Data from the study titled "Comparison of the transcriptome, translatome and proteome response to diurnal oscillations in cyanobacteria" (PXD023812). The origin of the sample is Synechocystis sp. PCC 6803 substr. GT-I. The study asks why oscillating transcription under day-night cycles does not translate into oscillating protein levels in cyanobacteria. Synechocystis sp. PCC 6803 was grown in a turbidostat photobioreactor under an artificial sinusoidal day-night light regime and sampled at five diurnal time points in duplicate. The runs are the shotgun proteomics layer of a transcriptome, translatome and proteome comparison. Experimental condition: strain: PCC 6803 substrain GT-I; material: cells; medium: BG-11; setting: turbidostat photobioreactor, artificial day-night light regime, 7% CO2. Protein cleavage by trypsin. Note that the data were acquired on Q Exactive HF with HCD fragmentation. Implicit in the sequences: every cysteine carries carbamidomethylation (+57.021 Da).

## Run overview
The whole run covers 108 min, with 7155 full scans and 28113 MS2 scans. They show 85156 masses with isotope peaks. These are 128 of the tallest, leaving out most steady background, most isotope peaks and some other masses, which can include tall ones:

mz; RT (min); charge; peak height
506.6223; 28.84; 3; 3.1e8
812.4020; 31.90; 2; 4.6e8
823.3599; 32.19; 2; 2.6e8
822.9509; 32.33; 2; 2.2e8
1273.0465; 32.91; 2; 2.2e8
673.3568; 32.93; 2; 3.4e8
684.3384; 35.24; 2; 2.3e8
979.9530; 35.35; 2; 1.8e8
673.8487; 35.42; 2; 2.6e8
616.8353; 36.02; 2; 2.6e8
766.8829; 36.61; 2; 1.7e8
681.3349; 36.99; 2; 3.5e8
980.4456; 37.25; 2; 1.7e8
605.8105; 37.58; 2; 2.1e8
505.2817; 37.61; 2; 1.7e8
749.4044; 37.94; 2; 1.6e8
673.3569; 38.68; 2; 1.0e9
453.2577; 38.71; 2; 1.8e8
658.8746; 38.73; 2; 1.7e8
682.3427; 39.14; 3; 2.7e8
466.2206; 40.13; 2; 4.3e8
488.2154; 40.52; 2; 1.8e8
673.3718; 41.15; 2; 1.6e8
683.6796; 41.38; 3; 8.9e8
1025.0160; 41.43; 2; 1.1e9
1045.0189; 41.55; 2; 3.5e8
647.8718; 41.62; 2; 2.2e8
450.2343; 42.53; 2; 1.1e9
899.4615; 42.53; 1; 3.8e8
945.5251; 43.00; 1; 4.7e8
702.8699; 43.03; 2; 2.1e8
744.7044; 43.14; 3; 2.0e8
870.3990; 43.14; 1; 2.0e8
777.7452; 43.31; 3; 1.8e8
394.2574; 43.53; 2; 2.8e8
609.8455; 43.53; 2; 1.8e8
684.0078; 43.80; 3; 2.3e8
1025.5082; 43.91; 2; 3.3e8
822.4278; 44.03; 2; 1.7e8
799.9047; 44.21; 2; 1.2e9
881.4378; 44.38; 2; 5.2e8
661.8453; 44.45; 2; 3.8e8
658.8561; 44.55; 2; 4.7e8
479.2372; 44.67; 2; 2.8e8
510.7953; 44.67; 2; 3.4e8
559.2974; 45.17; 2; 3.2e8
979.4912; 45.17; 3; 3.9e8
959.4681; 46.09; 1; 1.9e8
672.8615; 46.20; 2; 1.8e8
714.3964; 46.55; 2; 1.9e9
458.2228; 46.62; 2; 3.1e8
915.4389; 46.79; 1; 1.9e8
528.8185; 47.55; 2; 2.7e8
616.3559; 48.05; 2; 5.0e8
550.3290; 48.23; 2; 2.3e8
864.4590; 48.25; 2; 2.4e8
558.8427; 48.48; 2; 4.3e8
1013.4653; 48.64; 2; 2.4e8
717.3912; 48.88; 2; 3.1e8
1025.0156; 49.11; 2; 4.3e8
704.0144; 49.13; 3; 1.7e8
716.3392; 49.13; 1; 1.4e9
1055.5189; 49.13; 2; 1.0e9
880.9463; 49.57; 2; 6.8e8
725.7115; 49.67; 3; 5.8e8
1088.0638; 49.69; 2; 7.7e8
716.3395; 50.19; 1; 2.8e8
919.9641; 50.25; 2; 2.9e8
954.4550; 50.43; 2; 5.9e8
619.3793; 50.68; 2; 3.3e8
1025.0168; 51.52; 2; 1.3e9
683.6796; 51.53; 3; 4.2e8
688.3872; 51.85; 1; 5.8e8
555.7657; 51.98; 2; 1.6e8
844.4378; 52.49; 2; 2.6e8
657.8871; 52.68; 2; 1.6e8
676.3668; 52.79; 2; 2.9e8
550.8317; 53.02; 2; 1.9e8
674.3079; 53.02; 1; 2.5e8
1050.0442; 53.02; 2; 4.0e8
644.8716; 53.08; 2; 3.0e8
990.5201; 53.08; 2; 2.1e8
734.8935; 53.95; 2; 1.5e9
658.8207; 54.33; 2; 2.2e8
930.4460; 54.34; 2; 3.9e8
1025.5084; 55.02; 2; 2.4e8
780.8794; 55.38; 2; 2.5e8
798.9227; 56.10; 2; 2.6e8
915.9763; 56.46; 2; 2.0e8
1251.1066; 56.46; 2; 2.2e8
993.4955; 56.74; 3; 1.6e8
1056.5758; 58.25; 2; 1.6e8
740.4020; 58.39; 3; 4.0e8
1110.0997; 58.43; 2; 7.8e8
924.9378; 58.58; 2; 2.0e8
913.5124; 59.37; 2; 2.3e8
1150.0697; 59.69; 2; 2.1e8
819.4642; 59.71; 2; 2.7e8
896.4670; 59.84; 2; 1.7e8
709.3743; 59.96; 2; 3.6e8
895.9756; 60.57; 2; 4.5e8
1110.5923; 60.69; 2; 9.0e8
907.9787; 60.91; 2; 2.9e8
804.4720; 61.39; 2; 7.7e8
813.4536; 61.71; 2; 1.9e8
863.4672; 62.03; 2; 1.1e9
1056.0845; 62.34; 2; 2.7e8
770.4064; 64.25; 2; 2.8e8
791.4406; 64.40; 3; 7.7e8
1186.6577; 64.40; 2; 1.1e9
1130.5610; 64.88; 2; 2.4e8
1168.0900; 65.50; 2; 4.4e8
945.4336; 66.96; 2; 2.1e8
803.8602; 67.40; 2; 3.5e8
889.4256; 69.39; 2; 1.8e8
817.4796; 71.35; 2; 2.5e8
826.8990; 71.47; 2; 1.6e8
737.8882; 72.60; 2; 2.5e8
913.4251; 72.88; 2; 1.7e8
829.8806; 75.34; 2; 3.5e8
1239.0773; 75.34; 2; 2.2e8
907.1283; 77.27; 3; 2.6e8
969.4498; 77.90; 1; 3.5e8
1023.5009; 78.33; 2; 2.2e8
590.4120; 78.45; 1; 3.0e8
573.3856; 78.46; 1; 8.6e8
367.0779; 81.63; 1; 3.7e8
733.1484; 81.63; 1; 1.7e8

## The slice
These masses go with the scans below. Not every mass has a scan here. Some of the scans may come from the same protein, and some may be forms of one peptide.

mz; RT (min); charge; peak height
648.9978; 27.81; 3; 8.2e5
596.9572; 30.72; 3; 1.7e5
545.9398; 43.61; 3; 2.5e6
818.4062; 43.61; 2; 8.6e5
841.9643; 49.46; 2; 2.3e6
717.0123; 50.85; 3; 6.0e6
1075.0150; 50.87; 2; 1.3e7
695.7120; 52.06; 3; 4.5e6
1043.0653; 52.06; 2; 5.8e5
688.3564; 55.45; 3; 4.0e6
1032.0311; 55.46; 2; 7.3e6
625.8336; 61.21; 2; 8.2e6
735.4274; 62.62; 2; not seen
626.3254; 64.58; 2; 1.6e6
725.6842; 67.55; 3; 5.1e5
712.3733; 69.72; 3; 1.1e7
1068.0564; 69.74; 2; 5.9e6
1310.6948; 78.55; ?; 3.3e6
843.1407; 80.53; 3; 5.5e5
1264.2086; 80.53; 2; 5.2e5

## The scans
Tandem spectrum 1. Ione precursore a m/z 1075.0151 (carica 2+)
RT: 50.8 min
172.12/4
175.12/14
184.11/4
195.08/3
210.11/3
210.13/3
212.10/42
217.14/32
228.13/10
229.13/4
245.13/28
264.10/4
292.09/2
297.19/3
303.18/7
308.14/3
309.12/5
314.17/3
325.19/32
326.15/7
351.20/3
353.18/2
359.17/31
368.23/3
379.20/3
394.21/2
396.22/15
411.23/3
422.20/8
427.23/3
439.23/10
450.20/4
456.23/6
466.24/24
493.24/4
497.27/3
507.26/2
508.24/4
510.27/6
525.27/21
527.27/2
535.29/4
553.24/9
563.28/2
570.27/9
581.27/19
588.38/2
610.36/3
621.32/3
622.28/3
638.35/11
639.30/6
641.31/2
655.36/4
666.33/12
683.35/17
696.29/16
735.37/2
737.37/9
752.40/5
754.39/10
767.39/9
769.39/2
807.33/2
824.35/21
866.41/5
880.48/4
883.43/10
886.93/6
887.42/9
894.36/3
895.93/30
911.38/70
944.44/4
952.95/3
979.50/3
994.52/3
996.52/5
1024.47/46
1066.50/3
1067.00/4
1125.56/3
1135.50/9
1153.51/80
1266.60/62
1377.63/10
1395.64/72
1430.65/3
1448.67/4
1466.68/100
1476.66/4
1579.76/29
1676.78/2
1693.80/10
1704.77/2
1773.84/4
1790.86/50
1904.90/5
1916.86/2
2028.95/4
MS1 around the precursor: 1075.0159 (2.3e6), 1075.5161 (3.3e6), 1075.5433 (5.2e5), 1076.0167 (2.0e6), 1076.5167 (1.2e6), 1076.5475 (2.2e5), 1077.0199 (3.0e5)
Peak assignments:
y1 +R 175.12
y2 +Q 303.18
y3 +Y 466.24
y4 +D 581.27
y5 +D 696.29
y6 +Q 824.35
y7 +S 911.38
y8 +L 1024.47
y9 +E 1153.51
y10 +I 1266.60
y11 +E 1395.64
y12 +A 1466.68
y13 +L 1579.76
y14 +N 1693.80
y15 +P 1790.86
y15 2+ 895.93
y16 +N 1904.90
y16 2+ 952.95
b2 +ML 245.13
b3 +N 359.17
b4 +P 456.23
b5 +N 570.27
b6 +L 683.35
b7 +A 754.39
b8 +E 883.43
b9 +I 996.52
b10 +E 1125.56
y6-NH3 807.33
y7-NH3 894.36
y9-H2O 1135.50
y11-H2O 1377.63
y12-H2O 1448.67
y14-NH3 1676.78
y15-NH3 1773.84
y15-H2O 2+ 886.93
y15-NH3 2+ 887.42
y16-NH3 2+ 944.44
b5-NH3 553.24
b6-NH3 666.33
b7-NH3 737.37
b8-NH3 866.41
b9-NH3 979.50
a2 217.14
a6 655.36
parent-NH3 2+ 1066.50
internal-NP-CO 184.11
internal-NP 212.10
internal-LN 228.13
internal-LAE 314.17
internal-LNP 325.19
internal-NPN 326.15
internal-PNLA 396.22
internal-LNPN 439.23
internal-PNLAE 525.27
internal-PNLAEI 638.35
parent-NH3 2+ isotope 1067.00
Proposed peptide: MLNPNLAEIELSQDDYQR [0.99]
Source protein: Probable adenylyltransferase/sulfurtransferase MoeZ (moeB, P74344)

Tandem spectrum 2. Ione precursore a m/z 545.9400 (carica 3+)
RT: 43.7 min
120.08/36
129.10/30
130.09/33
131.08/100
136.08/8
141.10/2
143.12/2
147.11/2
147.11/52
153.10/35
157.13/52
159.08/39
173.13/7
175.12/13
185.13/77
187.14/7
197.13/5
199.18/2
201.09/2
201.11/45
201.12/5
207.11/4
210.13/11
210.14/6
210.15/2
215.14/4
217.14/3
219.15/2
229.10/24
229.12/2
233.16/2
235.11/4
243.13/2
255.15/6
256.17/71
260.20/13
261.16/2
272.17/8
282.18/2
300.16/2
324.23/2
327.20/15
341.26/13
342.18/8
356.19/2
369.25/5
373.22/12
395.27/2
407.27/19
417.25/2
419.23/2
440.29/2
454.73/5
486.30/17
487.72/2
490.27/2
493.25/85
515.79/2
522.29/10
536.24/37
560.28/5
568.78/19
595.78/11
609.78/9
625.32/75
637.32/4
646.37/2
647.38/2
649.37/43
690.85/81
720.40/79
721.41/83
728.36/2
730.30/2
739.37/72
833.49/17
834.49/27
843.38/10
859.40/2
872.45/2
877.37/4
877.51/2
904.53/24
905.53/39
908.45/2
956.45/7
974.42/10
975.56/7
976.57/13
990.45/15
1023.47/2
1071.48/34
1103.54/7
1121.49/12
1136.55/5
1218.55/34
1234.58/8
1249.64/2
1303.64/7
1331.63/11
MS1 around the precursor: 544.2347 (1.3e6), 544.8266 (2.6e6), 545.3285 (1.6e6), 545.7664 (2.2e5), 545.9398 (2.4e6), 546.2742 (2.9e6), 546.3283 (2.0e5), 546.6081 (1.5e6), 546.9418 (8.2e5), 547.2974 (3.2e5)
Peak assignments:
y1 +K 147.11
y2 +I 260.20
y3 +F 407.27
y4 +D 522.29
y5 +D 637.32
y7 +RD 908.45
y7 2+ 454.73
y8 +D 1023.47
y9 +L 1136.55
y9 2+ 568.78
y10 +L 1249.64
y10 2+ 625.32
y11 2+ +M 690.85
y12 2+ +P 739.37
y12 3+ 493.25
b2 +SA 159.08
b7 728.36
y1-H2O 129.10
y1-NH3 130.09
a2 131.08
internal-PML 342.18
imm(F) 120.08
Proposed peptide: SAPMLLDRDDDFIK [0.99]
Source protein: Ribonuclease E (rne, P72656)

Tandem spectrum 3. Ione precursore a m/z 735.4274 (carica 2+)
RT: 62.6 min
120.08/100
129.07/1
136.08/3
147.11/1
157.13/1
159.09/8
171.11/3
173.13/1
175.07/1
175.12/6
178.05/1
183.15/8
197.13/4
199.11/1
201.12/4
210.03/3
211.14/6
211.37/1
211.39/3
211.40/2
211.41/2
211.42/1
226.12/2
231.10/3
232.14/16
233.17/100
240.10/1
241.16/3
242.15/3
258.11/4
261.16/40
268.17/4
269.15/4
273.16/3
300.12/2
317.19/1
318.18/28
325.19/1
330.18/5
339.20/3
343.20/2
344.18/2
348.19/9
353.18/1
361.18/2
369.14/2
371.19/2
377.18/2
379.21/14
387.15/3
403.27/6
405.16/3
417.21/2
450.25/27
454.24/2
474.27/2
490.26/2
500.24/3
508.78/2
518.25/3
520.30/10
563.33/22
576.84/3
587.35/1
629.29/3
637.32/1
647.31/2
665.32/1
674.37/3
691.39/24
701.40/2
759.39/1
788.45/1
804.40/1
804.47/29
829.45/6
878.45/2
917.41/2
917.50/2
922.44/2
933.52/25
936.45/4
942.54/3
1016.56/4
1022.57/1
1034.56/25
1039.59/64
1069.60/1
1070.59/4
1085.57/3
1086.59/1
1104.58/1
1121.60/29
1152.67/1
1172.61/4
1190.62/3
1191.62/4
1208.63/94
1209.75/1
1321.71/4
Peak assignments:
y1 +R 175.12
y2 +G 232.14
y3 +E 361.18
y4 +I 474.27
y5 +I 587.35
y6 +N 701.40
y7 +Q 829.45
y8 +I 942.54
y9 +P 1039.59
y9 2+ 520.30
y10 +I 1152.67
y10 2+ 576.84
b2 +LG 171.11
b3 +F 318.18
y9-NH3 1022.57
internal-PIQ 339.20
imm(F) 120.08
Proposed peptide: LGFIPIQNIIEGR [0.99]
Source protein: Slr6016 protein (slr6016, Q6YRS9)
Apparently also in the isolation window: FLSSTELQIAFGR [z=2] - b2 261.16, b3 348.19, y3 379.21, y4 450.25, y5 563.33, b6 665.32, y6 691.39, y7 804.47, y8 933.52, y9 1034.56, y10 1121.60, y11 1208.63, y12 1321.71

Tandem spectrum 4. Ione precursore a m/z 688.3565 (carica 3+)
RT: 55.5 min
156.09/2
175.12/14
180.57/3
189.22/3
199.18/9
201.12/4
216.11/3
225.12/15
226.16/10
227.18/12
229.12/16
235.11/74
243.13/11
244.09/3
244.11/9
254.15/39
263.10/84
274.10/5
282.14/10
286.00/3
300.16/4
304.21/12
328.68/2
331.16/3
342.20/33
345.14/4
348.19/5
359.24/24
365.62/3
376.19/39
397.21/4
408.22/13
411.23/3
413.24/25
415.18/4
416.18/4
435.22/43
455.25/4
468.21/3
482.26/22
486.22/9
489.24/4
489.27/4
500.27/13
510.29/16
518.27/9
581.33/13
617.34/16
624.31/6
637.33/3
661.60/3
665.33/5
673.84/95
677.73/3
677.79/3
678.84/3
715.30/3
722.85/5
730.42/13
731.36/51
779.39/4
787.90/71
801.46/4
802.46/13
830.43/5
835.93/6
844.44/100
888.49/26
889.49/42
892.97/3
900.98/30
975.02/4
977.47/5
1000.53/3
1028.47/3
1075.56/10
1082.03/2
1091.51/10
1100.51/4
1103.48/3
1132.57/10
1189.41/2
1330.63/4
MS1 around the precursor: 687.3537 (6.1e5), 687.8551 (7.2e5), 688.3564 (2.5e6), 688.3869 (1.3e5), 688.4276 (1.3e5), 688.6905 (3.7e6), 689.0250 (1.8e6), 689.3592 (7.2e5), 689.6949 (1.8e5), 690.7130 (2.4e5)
Peak assignments:
y1 +R 175.12
y3 +IA 359.24
y5 +YD 637.33
y8 +PNE 977.47
y8 2+ 489.24
y9 +N 1091.51
y10 2+ +R 624.31
y11 2+ +V 673.84
y12 2+ +D 731.36
y13 2+ +L 787.90
y14 2+ +L 844.44
y15 2+ +I 900.98
b2 +DF 263.10
b3 +I 376.19
b4 +L 489.27
y11-NH3 2+ 665.33
y12-NH3 2+ 722.85
y13-NH3 2+ 779.39
y14-NH3 2+ 835.93
a2 235.11
a3 348.19
internal-IL-CO 199.18
internal-LD-CO 201.12
internal-IL 227.18
internal-LD 229.12
internal-NE 244.09
internal-DIA 300.16
internal-LLD 342.20
Proposed peptide: DFILLDVRNPNEYDIAR [0.99]
Source protein: Probable adenylyltransferase/sulfurtransferase MoeZ (moeB, P74344)

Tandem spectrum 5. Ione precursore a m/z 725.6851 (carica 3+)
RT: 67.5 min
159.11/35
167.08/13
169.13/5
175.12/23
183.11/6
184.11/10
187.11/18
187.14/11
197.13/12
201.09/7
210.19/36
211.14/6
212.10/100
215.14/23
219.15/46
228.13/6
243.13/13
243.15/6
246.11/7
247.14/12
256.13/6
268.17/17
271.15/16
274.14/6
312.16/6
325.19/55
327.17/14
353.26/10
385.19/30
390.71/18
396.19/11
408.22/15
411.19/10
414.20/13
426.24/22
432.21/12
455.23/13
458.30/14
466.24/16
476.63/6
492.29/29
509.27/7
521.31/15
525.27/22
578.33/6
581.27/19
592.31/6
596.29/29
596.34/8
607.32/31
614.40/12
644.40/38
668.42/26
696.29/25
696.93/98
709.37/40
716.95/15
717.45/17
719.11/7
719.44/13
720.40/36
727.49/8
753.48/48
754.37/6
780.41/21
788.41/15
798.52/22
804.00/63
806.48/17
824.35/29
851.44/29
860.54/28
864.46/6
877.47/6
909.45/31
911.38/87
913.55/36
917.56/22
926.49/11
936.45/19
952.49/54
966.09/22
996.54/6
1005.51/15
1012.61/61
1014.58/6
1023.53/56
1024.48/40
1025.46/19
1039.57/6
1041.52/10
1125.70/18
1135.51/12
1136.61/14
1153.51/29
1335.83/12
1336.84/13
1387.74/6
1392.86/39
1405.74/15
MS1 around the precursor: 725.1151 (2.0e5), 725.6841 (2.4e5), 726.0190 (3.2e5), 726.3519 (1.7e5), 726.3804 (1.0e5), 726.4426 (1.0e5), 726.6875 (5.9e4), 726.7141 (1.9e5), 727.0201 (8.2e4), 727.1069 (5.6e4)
Compared with scan 1, the neutral mass is about 26.02 Da heavier. The peaks in common include that scan's y1, y3, y4, y5, y6, y7, y8 and y9. Shifted by that mass: scan 1's b2 to 271.15, b3 to 385.19, b5 to 596.29, b6 to 709.37, b7 to 780.41.
Peak assignments:
y1 +R 175.12
y3 +YQ 466.24
y4 +D 581.27
y5 +D 696.29
y6 +Q 824.35
y7 +S 911.38
y8 +L 1024.48
y9 +E 1153.51
b2 +(+26)-ML 271.15
b3 +N 385.19
b5 +PN 596.29
b6 +L 709.37
b7 +A 780.41
b8 +E 909.45
y9-H2O 1135.51
b9-NH3 1005.51
a2 243.15
internal-LNP 325.19
internal-PNLAE 525.27
Proposed peptide: (+26)-MLNPNLAEIELSQDDYQR [0.70] or something unlisted [0.30]
Source protein: Probable adenylyltransferase/sulfurtransferase MoeZ (moeB, P74344), if the peptide is right

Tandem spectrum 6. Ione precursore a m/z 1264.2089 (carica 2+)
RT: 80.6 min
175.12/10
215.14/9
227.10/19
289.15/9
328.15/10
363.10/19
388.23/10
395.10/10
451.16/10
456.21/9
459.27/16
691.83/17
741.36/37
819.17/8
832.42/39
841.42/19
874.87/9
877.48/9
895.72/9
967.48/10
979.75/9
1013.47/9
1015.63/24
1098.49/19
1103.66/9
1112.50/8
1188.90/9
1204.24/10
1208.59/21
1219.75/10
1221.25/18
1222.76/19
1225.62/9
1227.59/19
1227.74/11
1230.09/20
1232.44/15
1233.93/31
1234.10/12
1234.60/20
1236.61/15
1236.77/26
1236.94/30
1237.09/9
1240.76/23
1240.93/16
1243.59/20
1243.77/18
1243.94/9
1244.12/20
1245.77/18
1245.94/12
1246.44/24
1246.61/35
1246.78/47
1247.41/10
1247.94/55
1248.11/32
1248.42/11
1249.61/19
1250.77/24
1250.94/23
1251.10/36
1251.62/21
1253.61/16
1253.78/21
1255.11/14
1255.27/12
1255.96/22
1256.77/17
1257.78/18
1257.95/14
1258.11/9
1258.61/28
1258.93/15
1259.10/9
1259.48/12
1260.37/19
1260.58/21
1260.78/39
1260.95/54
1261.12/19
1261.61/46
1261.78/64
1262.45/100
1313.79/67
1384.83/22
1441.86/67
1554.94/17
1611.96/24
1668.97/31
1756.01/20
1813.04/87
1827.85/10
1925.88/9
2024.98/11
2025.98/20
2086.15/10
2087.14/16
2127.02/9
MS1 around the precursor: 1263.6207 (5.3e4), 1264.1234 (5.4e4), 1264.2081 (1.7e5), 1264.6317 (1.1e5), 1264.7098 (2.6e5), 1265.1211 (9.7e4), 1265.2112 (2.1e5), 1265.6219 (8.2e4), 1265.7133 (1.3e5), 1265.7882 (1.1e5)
Peak assignments:
y1 +R 175.12
y4 +GVG 388.23
y5 +A 459.27
y9 877.48
y11 +LL 1103.66
y13 +PL 1313.79
y14 +A 1384.83
y15 +G 1441.86
y16 +L 1554.94
y17 +G 1611.96
y18 +G 1668.97
y19 +S 1756.01
y20 +G 1813.04
y22 +CI 2086.15
b9-H2O 841.42
y22 isotope 2087.14
Proposed peptide: AASVLCIGSGGLGAPLLLYLAAAGVGR [0.99]
Source protein: Probable adenylyltransferase/sulfurtransferase MoeZ (moeB, P74344)

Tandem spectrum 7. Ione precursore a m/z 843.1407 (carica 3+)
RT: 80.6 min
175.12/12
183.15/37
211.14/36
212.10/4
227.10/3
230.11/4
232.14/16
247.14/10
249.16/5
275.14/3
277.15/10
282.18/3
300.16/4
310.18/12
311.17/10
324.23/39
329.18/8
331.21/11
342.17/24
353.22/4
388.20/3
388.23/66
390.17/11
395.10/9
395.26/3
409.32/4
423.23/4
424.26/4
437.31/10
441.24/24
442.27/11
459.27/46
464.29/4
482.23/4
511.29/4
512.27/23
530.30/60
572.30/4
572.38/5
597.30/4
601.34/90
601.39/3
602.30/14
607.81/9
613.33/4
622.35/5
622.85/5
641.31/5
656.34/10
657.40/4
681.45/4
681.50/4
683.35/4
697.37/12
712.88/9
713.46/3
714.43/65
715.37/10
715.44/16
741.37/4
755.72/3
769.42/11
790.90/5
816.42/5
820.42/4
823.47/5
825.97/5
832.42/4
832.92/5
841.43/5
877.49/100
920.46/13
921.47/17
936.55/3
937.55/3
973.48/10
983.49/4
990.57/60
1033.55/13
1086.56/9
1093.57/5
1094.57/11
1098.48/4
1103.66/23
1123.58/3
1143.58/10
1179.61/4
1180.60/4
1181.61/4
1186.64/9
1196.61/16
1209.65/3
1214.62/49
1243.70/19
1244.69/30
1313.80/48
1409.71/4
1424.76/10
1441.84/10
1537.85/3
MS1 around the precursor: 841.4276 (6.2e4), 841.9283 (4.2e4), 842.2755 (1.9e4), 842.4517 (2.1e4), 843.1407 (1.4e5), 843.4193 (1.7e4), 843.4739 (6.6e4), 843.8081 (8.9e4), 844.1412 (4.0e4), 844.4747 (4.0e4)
Same neutral mass as scan 6, at another charge and at about the same time. Recurring here: scan 6's y1, y4, y5, y9, y11, y13 and y15.
Peak assignments:
y1 +R 175.12
y2 +G 232.14
y3 +V 331.21
y4 +G 388.23
y5 +A 459.27
y6 +A 530.30
y7 +A 601.34
y8 +L 714.43
y9 +Y 877.49
y10 +L 990.57
y11 +L 1103.66
y13 +PL 1313.80
y13 2+ 657.40
y15 +GA 1441.84
b3 +AAS 230.11
b4 +V 329.18
b5 +L 442.27
b6 +C 602.30
b11 973.48
b12 +L 1086.56
b13 +G 1143.58
b14 +A 1214.62
b16 +PL 1424.76
b17 +L 1537.85
b3-H2O 212.10
b4-H2O 311.17
b5-H2O 424.26
b7-H2O 697.37
b9-H2O 841.43
b14-H2O 1196.61
internal-PL-CO 183.15
internal-PL 211.14
internal-LY-CO 249.16
internal-LY 277.15
internal-APL 282.18
internal-PLL 324.23
internal-APLL 395.26
internal-PLLL 437.31
internal-PLLLYL 713.46
Proposed peptide: AASVLCIGSGGLGAPLLLYLAAAGVGR [0.99]
Source protein: Probable adenylyltransferase/sulfurtransferase MoeZ (moeB, P74344)

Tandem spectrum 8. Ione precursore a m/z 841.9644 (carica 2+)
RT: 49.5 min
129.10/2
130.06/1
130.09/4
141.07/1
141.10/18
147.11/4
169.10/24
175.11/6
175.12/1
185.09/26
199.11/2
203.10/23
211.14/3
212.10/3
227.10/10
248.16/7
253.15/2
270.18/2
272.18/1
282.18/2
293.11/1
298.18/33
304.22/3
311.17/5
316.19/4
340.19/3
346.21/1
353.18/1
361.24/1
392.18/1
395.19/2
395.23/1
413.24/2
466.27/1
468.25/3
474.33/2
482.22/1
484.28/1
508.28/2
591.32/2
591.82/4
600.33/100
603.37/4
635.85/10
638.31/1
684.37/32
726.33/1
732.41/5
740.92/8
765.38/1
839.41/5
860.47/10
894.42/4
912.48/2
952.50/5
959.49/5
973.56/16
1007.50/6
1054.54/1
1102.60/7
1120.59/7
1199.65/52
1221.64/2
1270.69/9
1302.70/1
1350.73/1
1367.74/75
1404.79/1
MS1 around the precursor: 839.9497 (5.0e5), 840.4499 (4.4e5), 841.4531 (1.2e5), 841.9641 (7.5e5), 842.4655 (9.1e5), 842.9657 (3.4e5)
Peak assignments:
y1 +K 147.11
y2 +T 248.16
y3 +L 361.24
y4 +L 474.33
y5 +E 603.37
y6 +E 732.41
y7 +Q 860.47
y8 +L 973.56
y9 +E 1102.60
y10 +P 1199.65
y10 2+ 600.33
y11 +A 1270.69
y11 2+ 635.85
y12 +P 1367.74
y12 2+ 684.37
y13 2+ +I 740.92
b2 +TT 203.10
b3 +I 316.19
b4 +P 413.24
b5 +A 484.28
y1-H2O 129.10
y1-NH3 130.09
y10-H2O 2+ 591.32
y10-NH3 2+ 591.82
b2-H2O 185.09
b3-H2O 298.18
b4-H2O 395.23
b5-H2O 466.27
a2 175.11
internal-PA-CO 141.10
internal-PA 169.10
internal-PE-CO 199.11
internal-IP 211.14
internal-PE 227.10
internal-IPA 282.18
internal-PEL 340.19
internal-PAPE 395.19
internal-PELQ 468.25
internal-PAPEL 508.28
internal-PELQEE 726.33
Proposed peptide: TTIPAPELQEELLTK [0.99]
Source protein: threonine-phosphate decarboxylase (hisC, P73417)

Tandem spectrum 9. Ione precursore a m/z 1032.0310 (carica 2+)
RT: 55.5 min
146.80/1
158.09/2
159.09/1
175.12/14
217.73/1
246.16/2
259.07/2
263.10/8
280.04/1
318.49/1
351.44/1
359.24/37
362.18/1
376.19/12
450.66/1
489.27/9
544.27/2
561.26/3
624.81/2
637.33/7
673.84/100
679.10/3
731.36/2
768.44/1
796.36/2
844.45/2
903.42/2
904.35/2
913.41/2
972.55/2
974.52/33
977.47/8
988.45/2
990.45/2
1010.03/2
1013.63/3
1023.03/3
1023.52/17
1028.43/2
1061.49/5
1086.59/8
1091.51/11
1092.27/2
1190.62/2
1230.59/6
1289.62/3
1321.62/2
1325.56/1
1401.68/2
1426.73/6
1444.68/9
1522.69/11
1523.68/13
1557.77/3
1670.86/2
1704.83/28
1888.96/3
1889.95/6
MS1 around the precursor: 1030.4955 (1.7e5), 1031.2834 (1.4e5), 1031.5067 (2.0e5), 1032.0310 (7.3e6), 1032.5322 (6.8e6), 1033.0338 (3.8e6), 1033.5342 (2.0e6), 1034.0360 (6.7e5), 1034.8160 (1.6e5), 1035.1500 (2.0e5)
The same neutral mass as scan 4, at another charge and at about the same time. Recurring here: that scan's y1, y3, y5, y8, y9, y11 2+, y12 2+ and y14 2+.
Peak assignments:
y1 +R 175.12
y2 +A 246.16
y3 +I 359.24
y5 +YD 637.33
y8 +PNE 977.47
y9 +N 1091.51
y11 2+ +VR 673.84
y12 2+ +D 731.36
y14 2+ +LL 844.45
y16 2+ +FI 974.52
b2 +DF 263.10
b3 +I 376.19
b4 +L 489.27
b8 972.55
b9 +N 1086.59
b12 +PNE 1426.73
b14 +YD 1704.83
b16 +IA 1888.96
y1-NH3 158.09
y10-NH3 1230.59
y12-NH3 1444.68
y13-NH3 1557.77
y14-NH3 1670.86
parent-H2O 2+ 1023.03
parent-NH3 2+ 1023.52
b16 isotope 1889.95
Proposed peptide: DFILLDVRNPNEYDIAR [0.99]
Source protein: Probable adenylyltransferase/sulfurtransferase MoeZ (moeB, P74344)

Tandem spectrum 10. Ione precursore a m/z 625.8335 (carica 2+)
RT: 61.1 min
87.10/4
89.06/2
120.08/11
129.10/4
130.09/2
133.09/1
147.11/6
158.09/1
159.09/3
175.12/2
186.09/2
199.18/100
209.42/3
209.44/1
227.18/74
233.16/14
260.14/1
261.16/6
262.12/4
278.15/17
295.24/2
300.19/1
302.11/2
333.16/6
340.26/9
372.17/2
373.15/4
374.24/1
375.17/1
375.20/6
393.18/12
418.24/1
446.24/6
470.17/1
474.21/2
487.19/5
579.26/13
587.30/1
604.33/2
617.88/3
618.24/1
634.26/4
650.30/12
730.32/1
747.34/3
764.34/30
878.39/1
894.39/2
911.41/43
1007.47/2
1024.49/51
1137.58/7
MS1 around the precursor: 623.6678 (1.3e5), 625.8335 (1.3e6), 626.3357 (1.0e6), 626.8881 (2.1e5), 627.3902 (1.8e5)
Peak assignments:
y1 +K 147.11
y2 +M 278.15
y3 +D 393.18
y4 +W 579.26
y5 +A 650.30
y6 +N 764.34
y7 +F 911.41
y8 +L 1024.49
y9 +L 1137.58
b2 +LL 227.18
b3 +L 340.26
y1-H2O 129.10
y1-NH3 130.09
y2-H2O 260.14
y3-H2O 375.17
y7-NH3 894.39
y8-NH3 1007.47
a2 199.18
internal-NA-CO 158.09
internal-NA 186.09
internal-LF-CO 233.16
internal-LF 261.16
internal-FN 262.12
internal-WD 302.11
internal-FNA 333.16
internal-NAW 372.17
internal-AWD 373.15
internal-LLF 374.24
internal-LFN 375.20
internal-LFNA 446.24
internal-NAWD 487.19
imm(F) 120.08
imm(W) 159.09
Proposed peptide: LLLFNAWDMK [0.99]
Source protein: Probable adenylyltransferase/sulfurtransferase MoeZ (moeB, P74344)

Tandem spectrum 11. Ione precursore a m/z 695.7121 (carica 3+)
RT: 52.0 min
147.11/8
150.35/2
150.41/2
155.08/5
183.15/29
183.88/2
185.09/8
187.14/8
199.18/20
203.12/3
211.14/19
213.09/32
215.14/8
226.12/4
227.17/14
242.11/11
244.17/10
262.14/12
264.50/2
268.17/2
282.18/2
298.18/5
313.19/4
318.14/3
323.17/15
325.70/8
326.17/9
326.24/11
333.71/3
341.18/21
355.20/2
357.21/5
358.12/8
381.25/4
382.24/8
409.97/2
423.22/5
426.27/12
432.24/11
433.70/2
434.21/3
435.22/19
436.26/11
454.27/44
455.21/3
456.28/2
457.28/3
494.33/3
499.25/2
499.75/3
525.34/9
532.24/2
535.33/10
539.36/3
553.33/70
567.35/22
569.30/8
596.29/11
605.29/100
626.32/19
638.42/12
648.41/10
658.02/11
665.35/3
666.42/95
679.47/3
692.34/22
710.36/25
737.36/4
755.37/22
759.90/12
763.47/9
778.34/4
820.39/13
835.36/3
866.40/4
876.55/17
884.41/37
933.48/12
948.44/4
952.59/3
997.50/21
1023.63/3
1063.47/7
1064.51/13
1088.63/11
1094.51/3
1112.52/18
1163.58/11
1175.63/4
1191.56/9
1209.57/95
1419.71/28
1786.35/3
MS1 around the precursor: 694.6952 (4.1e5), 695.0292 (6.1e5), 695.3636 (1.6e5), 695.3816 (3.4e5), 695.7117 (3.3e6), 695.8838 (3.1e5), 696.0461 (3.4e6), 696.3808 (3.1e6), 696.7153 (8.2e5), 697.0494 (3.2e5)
Peak assignments:
y1 +K 147.11
y2 +D 262.14
y4 +GI 432.24
y5 +H 569.30
y6 +G 626.32
y7 +E 755.37
y8 +E 884.41
y9 +I 997.50
y9 2+ 499.25
y10 +D 1112.52
y11 +P 1209.57
y11 2+ 605.29
y13 +PL 1419.71
y13 2+ 710.36
y14 2+ +V 759.90
y19 3+ 658.02
b2 +IP 211.14
b3 +G 268.17
b4 +S 355.20
b5 +V 454.27
b6 +L 567.35
b7 +V 666.42
b8 +P 763.47
b9 +L 876.55
b11 +PD 1088.63
y3-H2O 357.21
y7-H2O 737.36
y8-H2O 866.40
y8-H2O 2+ 433.70
y10-H2O 1094.51
y11-H2O 1191.56
y11-H2O 2+ 596.29
b5-H2O 436.26
b7-H2O 648.41
a2 183.15
a5 426.27
a6 539.36
a7 638.42
internal-PG 155.08
internal-PD-CO 185.09
internal-PD 213.09
internal-PGS 242.11
internal-LPD 326.17
internal-PGSV 341.18
internal-PLPD 423.22
internal-PDIE 455.21
internal-PGSVLV 553.33
internal-PLPDIE 665.35
y9 2+ isotope 499.75
Proposed peptide: IPGSVLVPLPDIEEGHGIDK [0.95]
Source protein: Probable adenylyltransferase/sulfurtransferase MoeZ (moeB, P74344)
Apparently also in the isolation window: LIVMIQPSFGER [z=2] - b2 227.17, b3 326.24, b4 457.28, y6 692.34, y7 820.39, y8 933.48, y10 1163.58

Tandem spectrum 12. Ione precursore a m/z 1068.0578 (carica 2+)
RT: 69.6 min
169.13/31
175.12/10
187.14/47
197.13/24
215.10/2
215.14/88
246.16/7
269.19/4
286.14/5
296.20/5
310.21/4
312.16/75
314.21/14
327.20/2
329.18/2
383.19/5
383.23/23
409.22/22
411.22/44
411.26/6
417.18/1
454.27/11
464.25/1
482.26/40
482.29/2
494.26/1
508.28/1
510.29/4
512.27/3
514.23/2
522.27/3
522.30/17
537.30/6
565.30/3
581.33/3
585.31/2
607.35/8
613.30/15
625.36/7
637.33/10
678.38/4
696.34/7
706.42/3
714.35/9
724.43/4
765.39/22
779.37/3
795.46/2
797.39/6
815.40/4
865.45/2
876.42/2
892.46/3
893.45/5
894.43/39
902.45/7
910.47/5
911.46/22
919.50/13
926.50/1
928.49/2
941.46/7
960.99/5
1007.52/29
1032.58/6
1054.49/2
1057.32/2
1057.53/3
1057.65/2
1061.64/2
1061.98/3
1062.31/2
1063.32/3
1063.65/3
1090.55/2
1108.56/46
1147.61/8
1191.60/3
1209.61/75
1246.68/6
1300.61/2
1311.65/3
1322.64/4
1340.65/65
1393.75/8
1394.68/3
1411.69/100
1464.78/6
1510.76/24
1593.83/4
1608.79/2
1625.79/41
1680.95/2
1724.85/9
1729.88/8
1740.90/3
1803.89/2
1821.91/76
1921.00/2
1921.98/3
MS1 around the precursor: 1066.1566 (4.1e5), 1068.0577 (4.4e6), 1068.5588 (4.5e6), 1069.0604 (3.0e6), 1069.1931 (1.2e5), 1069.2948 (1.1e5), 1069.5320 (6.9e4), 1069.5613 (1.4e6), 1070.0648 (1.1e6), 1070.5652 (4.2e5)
Peak assignments:
y1 +R 175.12
y2 +A 246.16
y3 +Y 409.22
y4 +I 522.30
y5 +D 637.33
y6 +Q 765.39
y7 +E 894.43
y8 +L 1007.52
y9 +T 1108.56
y10 +T 1209.61
y11 +M 1340.65
y12 +A 1411.69
y13 +V 1510.76
y14 +D 1625.79
y15 +V 1724.85
y16 +P 1821.91
y16 2+ 911.46
y17 2+ +V 960.99
b2 +TL 215.14
b3 +V 314.21
b4 +P 411.26
b6 +VD 625.36
b7 +V 724.43
b8 +A 795.46
b9 +M 926.50
y7-H2O 876.42
y9-H2O 1090.55
y10-H2O 1191.60
y11-H2O 1322.64
y16-H2O 1803.89
y16-H2O 2+ 902.45
b2-H2O 197.13
b3-H2O 296.20
b6-H2O 607.35
b7-H2O 706.42
a2 187.14
internal-VD 215.10
internal-DVA 286.14
internal-LVP 310.21
internal-PVD 312.16
internal-VPVD 411.22
internal-DVAM 417.18
internal-PVDVA 482.26
internal-PVDVAM 613.30
Proposed peptide: TLVPVDVAMTTLEQDIYAR [0.99]
Source protein: Ribonuclease E (rne, P72656)

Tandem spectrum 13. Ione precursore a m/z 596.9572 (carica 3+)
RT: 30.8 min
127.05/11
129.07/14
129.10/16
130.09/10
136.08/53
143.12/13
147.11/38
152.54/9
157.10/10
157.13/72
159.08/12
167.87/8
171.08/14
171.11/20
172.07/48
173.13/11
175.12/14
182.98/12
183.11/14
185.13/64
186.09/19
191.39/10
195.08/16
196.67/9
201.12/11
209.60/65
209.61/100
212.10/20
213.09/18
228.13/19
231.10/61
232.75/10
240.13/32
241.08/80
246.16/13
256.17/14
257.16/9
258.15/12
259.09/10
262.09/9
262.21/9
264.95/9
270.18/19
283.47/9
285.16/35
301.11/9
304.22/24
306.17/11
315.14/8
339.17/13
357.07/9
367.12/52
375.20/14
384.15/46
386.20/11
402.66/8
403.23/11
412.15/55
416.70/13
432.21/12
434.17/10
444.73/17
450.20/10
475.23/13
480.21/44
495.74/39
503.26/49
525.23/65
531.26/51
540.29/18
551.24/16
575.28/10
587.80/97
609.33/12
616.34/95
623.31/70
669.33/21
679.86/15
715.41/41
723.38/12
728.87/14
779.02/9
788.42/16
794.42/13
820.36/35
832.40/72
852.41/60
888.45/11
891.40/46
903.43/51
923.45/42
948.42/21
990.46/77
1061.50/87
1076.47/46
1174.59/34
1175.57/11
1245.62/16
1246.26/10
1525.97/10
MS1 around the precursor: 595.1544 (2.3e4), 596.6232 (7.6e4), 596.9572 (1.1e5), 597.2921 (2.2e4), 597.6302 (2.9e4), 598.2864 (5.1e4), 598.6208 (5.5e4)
Peak assignments:
y1 +K 147.11
y3 +QQ 403.23
y4 +H 540.29
y5 +E 669.33
y6 +Y 832.40
y6 2+ 416.70
y7 +A 903.43
y8 +S 990.46
y8 2+ 495.74
y9 +A 1061.50
y9 2+ 531.26
y10 +L 1174.59
y10 2+ 587.80
y11 +A 1245.62
y11 2+ 623.31
y12 2+ +L 679.86
b2 +EE 259.09
y1-H2O 129.10
y1-NH3 130.09
y2-H2O 257.16
y2-NH3 258.15
y3-NH3 386.20
b2-H2O 241.08
b4-H2O 412.15
b5-H2O 525.23
a2 231.10
internal-ALA 256.17
internal-GNL 285.16
internal-EGN 301.11
imm(Y) 136.08
Proposed peptide: EEGNLALASAYEHQQK isolated at M+1 [0.99]
Source protein: ABC transporter (slr0864, P73758)

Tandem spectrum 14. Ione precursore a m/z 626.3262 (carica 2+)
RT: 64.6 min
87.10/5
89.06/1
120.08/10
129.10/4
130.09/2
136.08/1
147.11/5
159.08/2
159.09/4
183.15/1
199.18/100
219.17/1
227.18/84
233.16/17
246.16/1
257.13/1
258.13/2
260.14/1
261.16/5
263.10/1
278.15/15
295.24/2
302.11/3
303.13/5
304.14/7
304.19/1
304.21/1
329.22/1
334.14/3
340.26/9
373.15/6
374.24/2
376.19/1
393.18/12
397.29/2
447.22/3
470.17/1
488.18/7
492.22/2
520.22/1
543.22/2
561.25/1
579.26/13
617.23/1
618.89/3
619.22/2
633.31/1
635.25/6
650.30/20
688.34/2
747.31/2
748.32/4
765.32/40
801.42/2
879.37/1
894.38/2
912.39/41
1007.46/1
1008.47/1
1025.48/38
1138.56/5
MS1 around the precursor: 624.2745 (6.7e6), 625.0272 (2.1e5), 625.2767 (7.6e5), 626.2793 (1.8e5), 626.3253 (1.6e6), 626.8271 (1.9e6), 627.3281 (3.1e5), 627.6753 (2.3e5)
Against scan 10, the neutral mass is about 0.99 Da heavier. The peaks in common include scan 10's b2, b3, y1, y2, y3, y4 and y5. Moved by the same mass: scan 10's y6 to 765.32, y7 to 912.39, y8 to 1025.48, y9 to 1138.56.
Peak assignments:
y1 +K 147.11
y2 +M 278.15
y3 +D 393.18
y4 +W 579.26
y5 +A 650.30
y6 +N(deam) 765.32
y7 +F 912.39
y8 +L 1025.48
y9 +L 1138.56
b2 +LL 227.18
b3 +L 340.26
y1-H2O 129.10
y1-NH3 130.09
y2-H2O 260.14
y4-H2O 561.25
y6-H2O 747.31
y7-H2O 894.38
y8-H2O 1007.46
a2 199.18
internal-LF-CO 233.16
internal-LF 261.16
internal-FN(deam) 263.10
internal-WD 302.11
internal-FN(deam)A 334.14
internal-N(deam)AW 373.15
internal-LLF 374.24
internal-LFN(deam) 376.19
internal-LFN(deam)A 447.22
internal-N(deam)AWD 488.18
internal-FN(deam)AW 520.22
imm(F) 120.08
imm(W) 159.09
y8-H2O isotope 1008.47
Proposed peptide: LLLFN(deam)AWDMK [0.99]
Source protein: Probable adenylyltransferase/sulfurtransferase MoeZ (moeB, P74344)

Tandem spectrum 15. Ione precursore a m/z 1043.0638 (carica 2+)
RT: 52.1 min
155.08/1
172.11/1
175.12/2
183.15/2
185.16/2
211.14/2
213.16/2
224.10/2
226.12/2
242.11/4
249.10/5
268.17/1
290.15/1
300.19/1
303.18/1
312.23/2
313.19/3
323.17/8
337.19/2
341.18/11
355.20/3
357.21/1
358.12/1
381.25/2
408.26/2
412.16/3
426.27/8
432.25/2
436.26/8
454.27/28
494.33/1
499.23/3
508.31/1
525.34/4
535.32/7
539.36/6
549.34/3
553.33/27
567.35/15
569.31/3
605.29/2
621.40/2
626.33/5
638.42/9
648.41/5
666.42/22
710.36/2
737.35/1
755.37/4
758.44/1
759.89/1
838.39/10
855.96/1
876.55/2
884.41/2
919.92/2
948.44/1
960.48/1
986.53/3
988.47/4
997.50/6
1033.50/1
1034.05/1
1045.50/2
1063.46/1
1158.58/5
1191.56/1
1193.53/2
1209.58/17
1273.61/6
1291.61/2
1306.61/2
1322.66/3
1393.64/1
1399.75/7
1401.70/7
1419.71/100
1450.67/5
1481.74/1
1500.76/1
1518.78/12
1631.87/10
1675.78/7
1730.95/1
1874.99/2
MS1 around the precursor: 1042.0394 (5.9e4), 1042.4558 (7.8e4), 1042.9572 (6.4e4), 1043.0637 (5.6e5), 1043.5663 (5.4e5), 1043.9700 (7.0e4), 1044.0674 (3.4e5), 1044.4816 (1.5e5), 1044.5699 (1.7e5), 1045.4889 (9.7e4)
Same neutral mass as scan 11, at another charge and at about the same time. The peaks in common include scan 11's y7, y8, y9, y11, y11 2+, y13, y13 2+ and y14 2+.
Peak assignments:
y4 432.25
y5 +H 569.31
y6 +G 626.33
y7 +E 755.37
y8 +E 884.41
y9 +I 997.50
y11 +PD 1209.58
y11 2+ 605.29
y12 +L 1322.66
y13 +P 1419.71
y13 2+ 710.36
y14 +V 1518.78
y14 2+ 759.89
y15 +L 1631.87
y16 +V 1730.95
y18 +GS 1874.99
y19 2+ +P 986.53
b2 +IP 211.14
b3 +G 268.17
b4 +S 355.20
b5 +V 454.27
b6 +L 567.35
b7 +V 666.42
b9 +PL 876.55
b17 2+ 855.96
y3-H2O 357.21
y11-H2O 1191.56
y13-H2O 1401.70
y14-H2O 1500.76
b4-H2O 337.19
b5-H2O 436.26
b6-H2O 549.34
b7-H2O 648.41
a2 183.15
a5 426.27
a6 539.36
a7 638.42
parent-H2O 2+ 1034.05
internal-PG 155.08
internal-VL-CO 185.16
internal-VL 213.16
internal-PGS-H2O 224.10
internal-PGS 242.11
internal-SVL 300.19
internal-VLV 312.23
internal-PGSV 341.18
internal-PGSVLV 553.33
Proposed peptide: IPGSVLVPLPDIEEGHGIDK [0.99]
Source protein: Probable adenylyltransferase/sulfurtransferase MoeZ (moeB, P74344)

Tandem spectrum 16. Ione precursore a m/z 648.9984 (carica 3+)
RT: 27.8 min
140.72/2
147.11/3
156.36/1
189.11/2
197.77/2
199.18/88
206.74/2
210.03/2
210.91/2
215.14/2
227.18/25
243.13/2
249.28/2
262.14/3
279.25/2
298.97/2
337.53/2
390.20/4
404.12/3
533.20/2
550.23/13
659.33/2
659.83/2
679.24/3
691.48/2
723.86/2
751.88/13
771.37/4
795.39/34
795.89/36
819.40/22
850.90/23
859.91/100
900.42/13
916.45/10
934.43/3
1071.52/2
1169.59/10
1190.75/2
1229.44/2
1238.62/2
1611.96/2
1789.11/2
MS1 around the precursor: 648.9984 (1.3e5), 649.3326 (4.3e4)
Peak assignments:
y1 +K 147.11
y2 +D 262.14
y3 +Q 390.20
y4 +C 550.23
y7 +GLV 819.40
y8 +N(deam) 934.43
y11 2+ +VQR 659.33
y13 2+ +GQ 751.88
y14 2+ +S 795.39
y15 2+ +E 859.91
y16 2+ +I 916.45
b2 +LI 227.18
y4-NH3 533.20
y15-H2O 2+ 850.90
a2 199.18
internal-IE-CO 215.14
internal-IE 243.13
internal-CQD 404.12
y11 2+ isotope 659.83
y14 2+ isotope 795.89
Proposed peptide: LIESGQVQRN(deam)GLVCQDK [0.98]
Source protein: Uncharacterized RNA pseudouridine synthase slr1629 (slr1629, P74346)

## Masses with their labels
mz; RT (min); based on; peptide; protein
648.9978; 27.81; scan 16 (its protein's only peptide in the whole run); LIESGQVQRN(deam)GLVCQDK; slr1629 (rests on one peptide)
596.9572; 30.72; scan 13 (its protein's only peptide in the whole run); EEGNLALASAYEHQQK isolated at M+1; ABC transporter (P73758) (rests on one peptide)
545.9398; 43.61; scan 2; SAPMLLDRDDDFIK; rne
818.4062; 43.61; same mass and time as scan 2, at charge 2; SAPMLLDRDDDFIK; rne
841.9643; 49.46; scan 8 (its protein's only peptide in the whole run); TTIPAPELQEELLTK; hisC (rests on one peptide)
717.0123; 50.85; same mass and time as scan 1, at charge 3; MLNPNLAEIELSQDDYQR; moeB
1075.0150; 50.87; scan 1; MLNPNLAEIELSQDDYQR; moeB
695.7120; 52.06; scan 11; IPGSVLVPLPDIEEGHGIDK; moeB
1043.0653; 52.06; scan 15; IPGSVLVPLPDIEEGHGIDK; moeB
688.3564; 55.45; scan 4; DFILLDVRNPNEYDIAR; moeB
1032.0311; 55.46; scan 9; DFILLDVRNPNEYDIAR; moeB
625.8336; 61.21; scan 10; LLLFNAWDMK; moeB
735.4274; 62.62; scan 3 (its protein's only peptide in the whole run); LGFIPIQNIIEGR; Slr6016 protein (Q6YRS9) (rests on one peptide)
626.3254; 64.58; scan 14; LLLFN(deam)AWDMK; moeB
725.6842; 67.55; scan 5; (+26)-MLNPNLAEIELSQDDYQR (uncertain); moeB, if the peptide is right
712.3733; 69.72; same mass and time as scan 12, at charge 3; TLVPVDVAMTTLEQDIYAR; rne
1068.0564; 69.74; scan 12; TLVPVDVAMTTLEQDIYAR; rne
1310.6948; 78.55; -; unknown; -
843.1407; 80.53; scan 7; AASVLCIGSGGLGAPLLLYLAAAGVGR; moeB
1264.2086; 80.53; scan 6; AASVLCIGSGGLGAPLLLYLAAAGVGR; moeB

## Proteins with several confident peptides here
- Scans 1, 4, 6, 7, 9, 10, 11, 14 and 15: 5 peptides of Probable adenylyltransferase/sulfurtransferase MoeZ (moeB, P74344). These scans cover residues 1-18, 38-64, 231-240 and 299-335 of its 392 residues. Scan 5 may belong here too.
- Scans 2 and 12: 2 peptides of Ribonuclease E (rne, P72656). These scans cover residues 193-206 and 531-549 of its 674 residues.